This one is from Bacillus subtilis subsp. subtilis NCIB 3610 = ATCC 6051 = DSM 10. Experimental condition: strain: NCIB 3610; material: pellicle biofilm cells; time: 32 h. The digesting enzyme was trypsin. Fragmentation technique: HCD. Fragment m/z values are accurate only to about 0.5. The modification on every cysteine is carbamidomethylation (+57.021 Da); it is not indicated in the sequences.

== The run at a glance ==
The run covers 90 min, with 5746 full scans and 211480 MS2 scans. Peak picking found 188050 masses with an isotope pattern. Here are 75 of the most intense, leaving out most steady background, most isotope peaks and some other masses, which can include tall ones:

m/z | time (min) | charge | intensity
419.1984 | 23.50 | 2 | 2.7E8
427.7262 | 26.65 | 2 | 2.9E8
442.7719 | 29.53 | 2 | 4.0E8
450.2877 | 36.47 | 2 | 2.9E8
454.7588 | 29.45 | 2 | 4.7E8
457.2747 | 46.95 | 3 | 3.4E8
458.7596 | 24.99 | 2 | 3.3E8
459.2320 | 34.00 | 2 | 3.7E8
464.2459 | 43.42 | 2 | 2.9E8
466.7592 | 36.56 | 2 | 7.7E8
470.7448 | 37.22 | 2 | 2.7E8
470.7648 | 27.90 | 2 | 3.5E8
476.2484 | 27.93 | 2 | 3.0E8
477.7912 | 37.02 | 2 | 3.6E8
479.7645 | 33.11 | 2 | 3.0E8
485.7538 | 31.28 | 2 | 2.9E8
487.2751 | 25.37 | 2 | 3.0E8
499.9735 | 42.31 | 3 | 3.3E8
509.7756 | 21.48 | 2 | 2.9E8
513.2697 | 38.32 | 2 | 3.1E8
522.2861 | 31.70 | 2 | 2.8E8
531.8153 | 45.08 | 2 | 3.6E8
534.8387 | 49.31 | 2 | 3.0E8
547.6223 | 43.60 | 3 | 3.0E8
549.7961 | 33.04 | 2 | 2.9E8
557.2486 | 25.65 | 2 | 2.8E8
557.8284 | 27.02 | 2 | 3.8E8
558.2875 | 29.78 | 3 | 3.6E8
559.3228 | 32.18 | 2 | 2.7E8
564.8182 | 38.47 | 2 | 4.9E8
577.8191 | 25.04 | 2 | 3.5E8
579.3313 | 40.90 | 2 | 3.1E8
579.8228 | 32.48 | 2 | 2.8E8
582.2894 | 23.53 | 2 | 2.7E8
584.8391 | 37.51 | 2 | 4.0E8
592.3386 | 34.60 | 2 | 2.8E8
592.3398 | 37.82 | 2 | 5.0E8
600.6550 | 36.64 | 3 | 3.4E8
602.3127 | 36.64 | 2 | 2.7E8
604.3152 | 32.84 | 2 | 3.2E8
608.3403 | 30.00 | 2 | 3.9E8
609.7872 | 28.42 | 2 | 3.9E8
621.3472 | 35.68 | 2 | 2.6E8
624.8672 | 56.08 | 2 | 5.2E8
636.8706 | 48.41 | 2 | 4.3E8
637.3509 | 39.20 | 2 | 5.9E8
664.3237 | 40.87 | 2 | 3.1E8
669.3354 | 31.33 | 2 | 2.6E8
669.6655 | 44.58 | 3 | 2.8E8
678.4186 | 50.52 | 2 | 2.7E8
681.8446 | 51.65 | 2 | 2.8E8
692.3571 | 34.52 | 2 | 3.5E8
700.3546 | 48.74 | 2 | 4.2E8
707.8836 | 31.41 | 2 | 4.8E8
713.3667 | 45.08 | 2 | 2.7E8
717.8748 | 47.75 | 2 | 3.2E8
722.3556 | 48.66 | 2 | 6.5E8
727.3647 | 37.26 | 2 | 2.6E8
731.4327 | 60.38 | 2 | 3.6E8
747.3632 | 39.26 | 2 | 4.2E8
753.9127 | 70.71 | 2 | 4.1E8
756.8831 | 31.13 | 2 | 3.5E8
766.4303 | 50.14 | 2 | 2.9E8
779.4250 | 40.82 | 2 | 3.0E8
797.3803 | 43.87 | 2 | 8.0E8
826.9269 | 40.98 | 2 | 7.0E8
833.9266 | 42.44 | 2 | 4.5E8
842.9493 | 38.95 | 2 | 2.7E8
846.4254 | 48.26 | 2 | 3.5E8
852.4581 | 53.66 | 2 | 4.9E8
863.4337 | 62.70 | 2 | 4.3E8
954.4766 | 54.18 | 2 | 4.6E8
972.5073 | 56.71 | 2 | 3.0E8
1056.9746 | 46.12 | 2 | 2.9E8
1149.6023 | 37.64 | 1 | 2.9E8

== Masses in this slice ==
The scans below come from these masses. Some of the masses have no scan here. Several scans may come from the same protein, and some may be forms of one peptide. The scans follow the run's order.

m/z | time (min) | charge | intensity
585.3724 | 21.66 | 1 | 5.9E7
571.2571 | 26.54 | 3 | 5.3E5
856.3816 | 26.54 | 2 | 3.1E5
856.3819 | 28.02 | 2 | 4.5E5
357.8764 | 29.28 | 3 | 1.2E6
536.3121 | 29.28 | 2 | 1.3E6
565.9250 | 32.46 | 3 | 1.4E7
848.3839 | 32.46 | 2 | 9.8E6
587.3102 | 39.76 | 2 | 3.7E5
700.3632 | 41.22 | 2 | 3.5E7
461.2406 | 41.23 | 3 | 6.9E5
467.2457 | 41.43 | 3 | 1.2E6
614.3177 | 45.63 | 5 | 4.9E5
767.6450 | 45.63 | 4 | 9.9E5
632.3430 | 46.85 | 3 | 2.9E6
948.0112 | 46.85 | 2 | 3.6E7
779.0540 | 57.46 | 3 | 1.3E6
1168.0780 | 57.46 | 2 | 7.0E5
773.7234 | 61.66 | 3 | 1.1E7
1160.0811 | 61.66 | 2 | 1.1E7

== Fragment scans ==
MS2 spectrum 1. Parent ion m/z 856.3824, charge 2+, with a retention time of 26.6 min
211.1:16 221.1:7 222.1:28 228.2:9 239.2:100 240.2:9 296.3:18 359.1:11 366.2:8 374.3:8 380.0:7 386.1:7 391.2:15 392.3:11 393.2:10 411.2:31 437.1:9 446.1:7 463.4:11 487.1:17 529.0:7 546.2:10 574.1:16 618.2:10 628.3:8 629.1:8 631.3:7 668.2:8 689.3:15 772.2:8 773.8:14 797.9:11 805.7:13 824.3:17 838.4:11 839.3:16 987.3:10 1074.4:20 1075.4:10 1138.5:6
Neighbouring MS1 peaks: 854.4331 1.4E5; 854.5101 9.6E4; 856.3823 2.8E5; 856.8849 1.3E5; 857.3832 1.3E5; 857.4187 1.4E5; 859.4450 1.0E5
Suggested sequence: THGDYSTNM[Oxidation]AMQLAR
Reliability: 0.98
Matched peaks: b2 (239.2), b4 (411.2), b3 (296.3), y4 (487.1), a2 (211.1), b5 (574.1), y6 (689.3), y14++ (805.7), y3 (359.1), y5 (618.2), a5 (546.2), y2-H2O (228.2), b2-H2O (221.1), y10 (1138.5)

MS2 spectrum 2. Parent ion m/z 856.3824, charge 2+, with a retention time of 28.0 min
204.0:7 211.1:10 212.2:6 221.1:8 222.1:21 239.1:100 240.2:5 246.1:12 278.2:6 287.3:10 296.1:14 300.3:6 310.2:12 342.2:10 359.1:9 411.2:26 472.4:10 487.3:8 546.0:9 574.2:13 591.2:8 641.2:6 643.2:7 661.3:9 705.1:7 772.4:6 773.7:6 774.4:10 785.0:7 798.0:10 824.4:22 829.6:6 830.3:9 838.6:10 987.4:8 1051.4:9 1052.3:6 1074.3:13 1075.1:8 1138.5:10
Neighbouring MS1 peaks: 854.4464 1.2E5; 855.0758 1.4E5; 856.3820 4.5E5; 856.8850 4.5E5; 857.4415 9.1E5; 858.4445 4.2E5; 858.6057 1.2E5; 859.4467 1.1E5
Same precursor as scan 1. The peaks in common include scan 1's b2, b3, b4, b5, y3, y4 and y10.
Suggested sequence: THGDYSTNM[Oxidation]AMQLAR
Reliability: 0.55
Not ruled out: THGDYSTNMAM[Oxidation]QLAR (0.45)
Matched peaks (first sequence): b2 (239.1), b4 (411.2), b2-NH3 (222.1), b3 (296.1), b5 (574.2), y2 (246.1), y3-NH3 (342.2), a2 (211.1), y10 (1138.5), y3 (359.1), b6 (661.3), y9 (1051.4), b2-H2O (221.1), y4 (487.3), b6-H2O (643.2), y9 13C (1052.3), b3-H2O (278.2)

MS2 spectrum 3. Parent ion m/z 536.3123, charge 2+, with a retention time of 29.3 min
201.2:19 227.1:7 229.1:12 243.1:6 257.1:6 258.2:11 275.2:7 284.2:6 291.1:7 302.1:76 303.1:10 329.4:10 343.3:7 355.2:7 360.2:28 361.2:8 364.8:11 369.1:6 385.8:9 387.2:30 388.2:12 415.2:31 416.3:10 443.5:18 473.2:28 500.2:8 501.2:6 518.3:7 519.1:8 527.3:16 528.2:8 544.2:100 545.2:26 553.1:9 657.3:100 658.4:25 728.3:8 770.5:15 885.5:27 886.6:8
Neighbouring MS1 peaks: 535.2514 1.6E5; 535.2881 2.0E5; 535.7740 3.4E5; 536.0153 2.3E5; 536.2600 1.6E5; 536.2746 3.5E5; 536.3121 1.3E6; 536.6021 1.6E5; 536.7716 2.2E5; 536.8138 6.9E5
Suggested sequence: GEDIIAIGKR
Reliability: 0.99
Matched peaks: y6 (657.3), y5 (544.2), b3 (302.1), b4 (415.2), a4 (387.2), y4 (473.2), y3 (360.2), y8 (885.5), y5 13C (545.2), y6 13C (658.4), y8++ (443.5), y7 (770.5), b4 13C (416.3), y6++ (329.4), y7++ (385.8), y8 13C (886.6), y3 13C (361.2), y3-NH3 (343.3), b3-H2O (284.2)

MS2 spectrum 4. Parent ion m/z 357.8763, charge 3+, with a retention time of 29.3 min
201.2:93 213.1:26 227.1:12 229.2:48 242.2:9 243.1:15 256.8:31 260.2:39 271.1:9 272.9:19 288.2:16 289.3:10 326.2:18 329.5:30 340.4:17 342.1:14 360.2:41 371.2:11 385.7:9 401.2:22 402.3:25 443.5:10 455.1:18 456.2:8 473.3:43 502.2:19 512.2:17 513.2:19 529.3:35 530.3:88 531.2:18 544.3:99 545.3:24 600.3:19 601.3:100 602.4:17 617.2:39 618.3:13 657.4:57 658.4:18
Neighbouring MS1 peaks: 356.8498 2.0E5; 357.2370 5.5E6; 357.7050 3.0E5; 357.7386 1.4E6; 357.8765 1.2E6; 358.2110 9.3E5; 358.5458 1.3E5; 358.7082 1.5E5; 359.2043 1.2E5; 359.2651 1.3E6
Same neutral mass as scan 3, in a different charge state and at about the same time. Shared peaks include that scan's y3, y4, y5, y6, y6++ and y8++.
Suggested sequence: GEDIIAIGKR
Reliability: 0.99
Matched peaks: y5 (544.3), y6 (657.4), y4 (473.3), y3 (360.2), y6++ (329.5), y5 13C (545.3), y5++ (272.9), y6 13C (658.4), y3-H2O (342.1), y8++ (443.5), y7++ or b8++ (385.7)

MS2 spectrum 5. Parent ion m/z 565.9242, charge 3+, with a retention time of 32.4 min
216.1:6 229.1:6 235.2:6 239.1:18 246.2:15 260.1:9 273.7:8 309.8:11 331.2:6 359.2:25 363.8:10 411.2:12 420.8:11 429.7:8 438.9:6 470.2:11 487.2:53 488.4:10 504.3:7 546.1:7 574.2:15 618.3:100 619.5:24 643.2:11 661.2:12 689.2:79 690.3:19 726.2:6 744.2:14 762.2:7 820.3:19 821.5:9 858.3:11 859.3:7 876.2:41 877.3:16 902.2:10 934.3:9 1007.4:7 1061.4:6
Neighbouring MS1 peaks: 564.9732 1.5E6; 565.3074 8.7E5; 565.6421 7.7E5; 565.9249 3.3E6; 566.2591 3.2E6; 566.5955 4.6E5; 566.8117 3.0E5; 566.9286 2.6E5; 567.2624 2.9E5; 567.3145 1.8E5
Compared with scan 1, the neutral mass is about 16.00 Da lighter. The peaks in common include scan 1's b2, b4, b5, y3, y4, y5 and y6.
Suggested sequence: THGDYSTNMAMQLAR
Reliability: 0.99
Matched peaks: y5 (618.3), y6 (689.2), y4 (487.2), b8 (876.2), y3 (359.2), y5 13C (619.5), y7 (820.3), y6 13C (690.3), b2 (239.1), b8 13C (877.3), b5 (574.2), y2 (246.2), b7-H2O (744.2), b6 (661.2), b4 (411.2), b6-H2O or y11++ (643.2), y5++ (309.8), y4-NH3 (470.2), b8-H2O (858.3), y4 13C (488.4), y7 13C (821.5), y8 (934.3), b8-H2O++ (429.7), b9++ (504.3), b7 (762.2), b9 (1007.4), a5 (546.1), b6++ (331.2), y2-NH3 (229.1), b10-NH3 (1061.4), b8++ (438.9)

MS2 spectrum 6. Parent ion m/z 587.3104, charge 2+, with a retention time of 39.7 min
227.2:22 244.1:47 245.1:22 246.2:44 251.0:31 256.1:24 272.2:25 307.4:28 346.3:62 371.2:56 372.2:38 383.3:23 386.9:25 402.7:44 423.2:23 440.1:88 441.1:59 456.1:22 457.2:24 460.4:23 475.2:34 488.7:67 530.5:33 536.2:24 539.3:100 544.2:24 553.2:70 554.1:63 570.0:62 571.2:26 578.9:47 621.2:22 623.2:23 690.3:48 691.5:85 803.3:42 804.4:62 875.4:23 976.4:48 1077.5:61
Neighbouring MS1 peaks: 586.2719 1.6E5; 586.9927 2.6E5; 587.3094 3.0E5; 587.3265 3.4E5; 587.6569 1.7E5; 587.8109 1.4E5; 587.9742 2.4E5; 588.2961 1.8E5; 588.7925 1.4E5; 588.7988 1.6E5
Suggested sequence: PTGDLHLGHAR
Reliability: 0.99
Matched peaks: y4 (440.1), y5 (553.2), b4 (371.2), y6 (690.3), y2 (246.2), y7 (803.3), b3 (256.1), y5-NH3 (536.2), y4-NH3 (423.2), y3 (383.3), b6 (621.2)

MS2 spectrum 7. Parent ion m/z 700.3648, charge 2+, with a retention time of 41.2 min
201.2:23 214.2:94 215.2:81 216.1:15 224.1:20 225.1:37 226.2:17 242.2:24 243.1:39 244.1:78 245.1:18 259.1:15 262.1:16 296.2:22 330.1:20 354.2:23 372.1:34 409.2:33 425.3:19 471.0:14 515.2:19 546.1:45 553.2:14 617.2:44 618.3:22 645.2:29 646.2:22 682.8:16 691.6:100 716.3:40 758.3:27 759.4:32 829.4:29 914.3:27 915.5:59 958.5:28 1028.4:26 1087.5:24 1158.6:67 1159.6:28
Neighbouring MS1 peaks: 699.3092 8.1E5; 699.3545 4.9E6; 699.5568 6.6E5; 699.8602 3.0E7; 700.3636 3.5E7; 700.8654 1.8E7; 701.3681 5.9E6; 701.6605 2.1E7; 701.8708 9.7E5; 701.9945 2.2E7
Suggested sequence: QIAEEIVAHFDK
Reliability: 0.99
Matched peaks: precursor-H2O++ (691.6), a2 (214.2), y2-H2O (244.1), y10 (1158.6), y4 (546.1), y5 (617.2), y6 (716.3), b2-NH3 (225.1), y3 (409.2), y7 (829.4), y8 (958.5), y10 13C (1159.6), b2 (242.2), y9 (1087.5), b3-NH3 (296.2), y5 13C (618.3), b2-H2O (224.1), b4-NH3 (425.3), y2 (262.1), b5-H2O (553.2)

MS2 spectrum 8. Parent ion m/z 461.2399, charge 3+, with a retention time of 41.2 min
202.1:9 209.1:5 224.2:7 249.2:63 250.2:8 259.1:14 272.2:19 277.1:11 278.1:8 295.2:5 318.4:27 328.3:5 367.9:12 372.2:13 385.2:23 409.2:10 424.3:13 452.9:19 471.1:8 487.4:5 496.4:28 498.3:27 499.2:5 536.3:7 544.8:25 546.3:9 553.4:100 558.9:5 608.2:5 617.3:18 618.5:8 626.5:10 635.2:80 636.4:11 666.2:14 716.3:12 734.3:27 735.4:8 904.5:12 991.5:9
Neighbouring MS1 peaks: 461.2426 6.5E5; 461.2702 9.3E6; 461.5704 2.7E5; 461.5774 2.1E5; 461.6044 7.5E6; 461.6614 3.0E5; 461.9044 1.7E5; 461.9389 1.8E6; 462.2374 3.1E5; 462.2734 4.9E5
Compared with scan 7, this peptide measures about 18.02 Da lighter. The peaks in common include that scan's y3, y4, y5 and y6.
Suggested sequence: QIAEE[Dehydrated]IVAHFDK
Reliability: 0.50
Not ruled out: QIAE[Dehydrated]EIVAHFDK (0.20)
Matched peaks (first sequence): b5 (553.4), y5 (617.3), b6 (666.2), b4-H2O (424.3), y6 (716.3), b5++ or y7+++ (277.1), y3 (409.2), y4 (546.3), y8++ (471.1), b5-NH3 (536.3), b2-H2O (224.2), b9++ (487.4), b3-H2O (295.2)

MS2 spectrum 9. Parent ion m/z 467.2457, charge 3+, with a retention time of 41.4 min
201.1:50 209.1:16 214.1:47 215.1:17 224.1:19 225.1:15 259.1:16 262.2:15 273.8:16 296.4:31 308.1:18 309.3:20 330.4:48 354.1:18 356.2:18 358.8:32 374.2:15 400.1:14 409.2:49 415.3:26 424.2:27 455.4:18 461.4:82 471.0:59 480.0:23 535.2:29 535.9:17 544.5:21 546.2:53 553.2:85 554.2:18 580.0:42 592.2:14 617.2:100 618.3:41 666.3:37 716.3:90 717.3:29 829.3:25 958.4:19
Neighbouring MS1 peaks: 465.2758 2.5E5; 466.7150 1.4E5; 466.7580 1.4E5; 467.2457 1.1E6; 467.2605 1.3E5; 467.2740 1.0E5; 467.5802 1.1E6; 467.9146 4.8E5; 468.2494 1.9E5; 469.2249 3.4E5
The same neutral mass as scan 7, at another charge and at about the same time. The peaks in common include that scan's y2, y3, y4, y5, y6, y7 and y8.
Suggested sequence: QIAEEIVAHFDK
Reliability: 0.99
Matched peaks: y5 (617.2), y6 (716.3), b5-H2O (553.2), precursor-H2O+++ (461.4), y4 (546.2), y3 (409.2), a2 (214.1), y10++ (580.0), y5 13C (618.3), b6-H2O (666.3), y6++ (358.8), y9-H2O++ (535.2), y6 13C (717.3), b4-H2O (424.2), y7++ (415.3), y7 (829.3), y8++ (480.0), y9++ (544.5), y5++ (309.3), y8 (958.4), b2-H2O (224.1), y4++ (273.8), y2 (262.2)

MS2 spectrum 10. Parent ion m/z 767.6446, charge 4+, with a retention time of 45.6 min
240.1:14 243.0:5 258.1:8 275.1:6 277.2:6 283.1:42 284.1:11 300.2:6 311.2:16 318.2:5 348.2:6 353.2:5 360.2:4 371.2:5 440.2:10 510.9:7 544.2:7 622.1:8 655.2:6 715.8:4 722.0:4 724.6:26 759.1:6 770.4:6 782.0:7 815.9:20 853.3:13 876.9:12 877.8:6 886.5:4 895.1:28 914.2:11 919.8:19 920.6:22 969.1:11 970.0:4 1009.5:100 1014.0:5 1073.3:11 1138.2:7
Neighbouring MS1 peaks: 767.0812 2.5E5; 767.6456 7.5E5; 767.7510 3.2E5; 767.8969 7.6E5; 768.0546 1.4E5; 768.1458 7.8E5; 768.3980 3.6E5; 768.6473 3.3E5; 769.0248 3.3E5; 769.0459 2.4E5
Relative to scan 3, this peptide measures about 1995.94 Da heavier. Recurring here: that scan's y3, y5 and y7.
Suggested sequence: YFEALGLEKPMPEDGYRGEDIIAIGKR
Reliability: 0.99
Matched peaks: y18++ (1009.5), a2 (283.1), y16++ (895.1), y13++ (724.6), b16++ (920.6), y25+++ (919.8), b2 (311.2), y23+++ (853.3), y24+++ (876.9), y19++ (1073.3), y26+++ (969.1), b3 (440.2), y14++ (782.0), y5 (544.2), y7 (770.4), y3 (360.2)

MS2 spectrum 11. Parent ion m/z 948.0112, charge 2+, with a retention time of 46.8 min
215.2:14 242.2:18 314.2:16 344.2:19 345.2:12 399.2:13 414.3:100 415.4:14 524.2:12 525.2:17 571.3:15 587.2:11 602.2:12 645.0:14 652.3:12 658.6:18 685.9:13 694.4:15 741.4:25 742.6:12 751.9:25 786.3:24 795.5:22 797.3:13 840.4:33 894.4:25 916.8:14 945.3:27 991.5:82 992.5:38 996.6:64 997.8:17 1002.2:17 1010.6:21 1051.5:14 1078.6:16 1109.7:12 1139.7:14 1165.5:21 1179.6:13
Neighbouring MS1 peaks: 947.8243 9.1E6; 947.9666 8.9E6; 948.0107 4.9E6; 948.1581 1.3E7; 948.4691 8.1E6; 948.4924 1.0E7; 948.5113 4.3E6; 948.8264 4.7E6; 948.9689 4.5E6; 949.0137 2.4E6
Suggested sequence: AGLAEESQIPNVVLETPK
Reliability: 0.90
Matched peaks: a5 (414.3), y9 (996.6), b8 (786.3), b3 (242.2), y9 13C (997.8), b6 (571.3), y3 (345.2), y10 (1109.7), y5 (587.2)

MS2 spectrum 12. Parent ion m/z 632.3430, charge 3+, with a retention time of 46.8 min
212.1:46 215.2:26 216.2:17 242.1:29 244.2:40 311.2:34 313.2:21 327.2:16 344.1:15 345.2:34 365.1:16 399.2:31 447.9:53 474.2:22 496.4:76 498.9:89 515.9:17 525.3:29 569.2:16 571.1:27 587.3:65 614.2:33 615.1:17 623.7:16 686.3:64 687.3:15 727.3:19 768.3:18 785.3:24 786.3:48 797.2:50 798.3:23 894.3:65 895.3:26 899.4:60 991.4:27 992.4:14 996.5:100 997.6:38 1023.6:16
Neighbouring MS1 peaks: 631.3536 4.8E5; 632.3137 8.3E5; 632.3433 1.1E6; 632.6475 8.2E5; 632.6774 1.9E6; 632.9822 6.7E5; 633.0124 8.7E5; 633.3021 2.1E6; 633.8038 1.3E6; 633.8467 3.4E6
The same neutral mass as scan 11, at another charge and at about the same time. The peaks in common include that scan's b3, b6, b8, y3, y5 and y9.
Suggested sequence: AGLAEESQIPNVVLETPK
Reliability: 0.99
Matched peaks: y9 (996.5), y9++ or b10++ (498.9), y5 (587.3), y6 (686.3), b9 or y8 (899.4), b8 (786.3), y2 (244.2), y9 13C (997.6), y3 (345.2), b3 (242.1), b6 (571.1), y7 (785.3), y4 (474.2), b4 (313.2), y13++ (727.3), b8-H2O (768.3), y5-H2O (569.2), y3-H2O (327.2), y6 13C (687.3), y6++ (344.1)

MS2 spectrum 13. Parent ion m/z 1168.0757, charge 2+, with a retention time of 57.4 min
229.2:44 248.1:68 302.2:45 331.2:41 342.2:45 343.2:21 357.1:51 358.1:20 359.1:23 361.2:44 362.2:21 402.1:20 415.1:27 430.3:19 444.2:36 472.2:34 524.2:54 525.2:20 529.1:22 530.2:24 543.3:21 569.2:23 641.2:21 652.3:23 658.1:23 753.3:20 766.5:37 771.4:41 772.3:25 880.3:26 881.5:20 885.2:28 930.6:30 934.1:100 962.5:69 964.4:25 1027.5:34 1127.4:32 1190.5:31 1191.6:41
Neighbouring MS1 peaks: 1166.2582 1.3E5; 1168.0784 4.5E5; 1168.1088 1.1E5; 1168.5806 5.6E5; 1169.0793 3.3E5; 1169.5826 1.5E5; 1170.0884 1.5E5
Suggested sequence: LDIAGPGFINFYM[Oxidation]NNQYLTK
Reliability: 0.99
Matched peaks: y2 (248.1), y4 (524.2), b3 (342.2), b2 (229.2), y3 (361.2), b8 (771.4), y6 (766.5), y8 (1027.5), y9 (1190.5), y14++ (885.2), y7 (880.3), b8 13C (772.3), y5 (652.3), y4 13C (525.2), b8-H2O (753.3)

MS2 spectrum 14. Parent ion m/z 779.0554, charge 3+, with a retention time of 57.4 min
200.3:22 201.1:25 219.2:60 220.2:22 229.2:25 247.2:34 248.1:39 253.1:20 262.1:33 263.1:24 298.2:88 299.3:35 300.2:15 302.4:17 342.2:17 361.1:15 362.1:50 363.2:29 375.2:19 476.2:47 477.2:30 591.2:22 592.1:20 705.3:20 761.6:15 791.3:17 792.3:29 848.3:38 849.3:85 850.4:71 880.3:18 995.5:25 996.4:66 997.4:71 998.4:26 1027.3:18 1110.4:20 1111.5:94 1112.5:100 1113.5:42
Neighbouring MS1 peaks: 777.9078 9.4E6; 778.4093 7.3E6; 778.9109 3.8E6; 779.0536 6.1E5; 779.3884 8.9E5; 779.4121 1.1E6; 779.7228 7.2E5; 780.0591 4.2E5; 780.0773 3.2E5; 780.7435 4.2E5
The same neutral mass as scan 13, at another charge and at about the same time. Shared peaks include scan 13's b2, b3, y2, y3, y7 and y8.
Suggested sequence: LDIAGPGFINFYM[Oxidation]NNQYLTK
Reliability: 0.90
Matched peaks: y19++ (1111.5), y17++ (997.4), y2 (248.1), b2 (229.2), a2 (201.1), y7 (880.3), y8 (1027.3), b3 (342.2), y3 (361.1)

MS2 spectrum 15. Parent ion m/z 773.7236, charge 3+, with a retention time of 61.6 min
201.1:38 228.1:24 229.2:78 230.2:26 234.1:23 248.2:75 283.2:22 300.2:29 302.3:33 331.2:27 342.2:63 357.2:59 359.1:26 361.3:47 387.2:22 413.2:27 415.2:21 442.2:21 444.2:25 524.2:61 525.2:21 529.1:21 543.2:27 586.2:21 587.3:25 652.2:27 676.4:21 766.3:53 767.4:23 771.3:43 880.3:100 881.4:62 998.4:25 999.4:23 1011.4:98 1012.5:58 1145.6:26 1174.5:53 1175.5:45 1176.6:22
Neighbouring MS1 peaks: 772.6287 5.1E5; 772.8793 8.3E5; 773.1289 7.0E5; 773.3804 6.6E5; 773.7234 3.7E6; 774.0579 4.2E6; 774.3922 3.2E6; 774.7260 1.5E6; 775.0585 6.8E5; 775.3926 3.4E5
Compared with scan 13, this peptide measures about 15.99 Da lighter. Shared peaks include scan 13's b3, b8, y2, y3, y4, y5, y6 and y7. Shifted by that mass: that scan's y8 to 1011.4, y9 to 1174.5.
Suggested sequence: LDIAGPGFINFYMNNQYLTK
Reliability: 0.99
Matched peaks: y7 (880.3), y8 (1011.4), b2 (229.2), y2 (248.2), b3 (342.2), y7 13C (881.4), y4 (524.2), y8 13C (1012.5), y6 (766.3), y9 (1174.5), y3 (361.3), y9 13C (1175.5), b8 (771.3), a2 (201.1), b4 (413.2), y5 (652.2), b11 (1145.6), b10 (998.4), y6 13C (767.4), y4 13C (525.2), a5 (442.2)

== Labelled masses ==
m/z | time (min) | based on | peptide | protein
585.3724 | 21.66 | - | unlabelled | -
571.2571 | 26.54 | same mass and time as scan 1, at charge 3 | THGDYSTNM[Oxidation]AMQLAR | argS
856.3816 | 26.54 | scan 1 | THGDYSTNM[Oxidation]AMQLAR | argS
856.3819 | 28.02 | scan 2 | THGDYSTNM[Oxidation]AMQLAR (site uncertain) | argS
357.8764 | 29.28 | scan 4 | GEDIIAIGKR | argS
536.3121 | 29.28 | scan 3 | GEDIIAIGKR | argS
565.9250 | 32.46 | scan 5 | THGDYSTNMAMQLAR | argS
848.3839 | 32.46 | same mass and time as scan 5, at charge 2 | THGDYSTNMAMQLAR | argS
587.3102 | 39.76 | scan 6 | PTGDLHLGHAR | argS
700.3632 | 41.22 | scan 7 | QIAEEIVAHFDK | argS
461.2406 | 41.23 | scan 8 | QIAEE[Dehydrated]IVAHFDK (uncertain) | argS, if the peptide is right
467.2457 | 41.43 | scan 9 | QIAEEIVAHFDK | argS
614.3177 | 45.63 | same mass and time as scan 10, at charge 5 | YFEALGLEKPMPEDGYRGEDIIAIGKR | argS
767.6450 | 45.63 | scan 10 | YFEALGLEKPMPEDGYRGEDIIAIGKR | argS
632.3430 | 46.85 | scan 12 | AGLAEESQIPNVVLETPK | argS
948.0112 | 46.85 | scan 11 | AGLAEESQIPNVVLETPK | argS
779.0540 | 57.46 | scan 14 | LDIAGPGFINFYM[Oxidation]NNQYLTK | argS
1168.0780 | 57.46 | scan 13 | LDIAGPGFINFYM[Oxidation]NNQYLTK | argS
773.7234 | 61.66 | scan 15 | LDIAGPGFINFYMNNQYLTK | argS
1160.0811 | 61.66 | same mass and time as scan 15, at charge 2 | LDIAGPGFINFYMNNQYLTK | argS

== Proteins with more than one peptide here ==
- Scans 1, 2, 3, 4, 5, 6, 7, 9, 10, 11, 12, 13, 14 and 15: 7 peptides of Arginine--tRNA ligase (argS, P46906). These scans cover residues 22-39, 42-56, 64-75, 83-102, 134-144 and 187-213 of its 556 residues. Scan 8 may belong here too.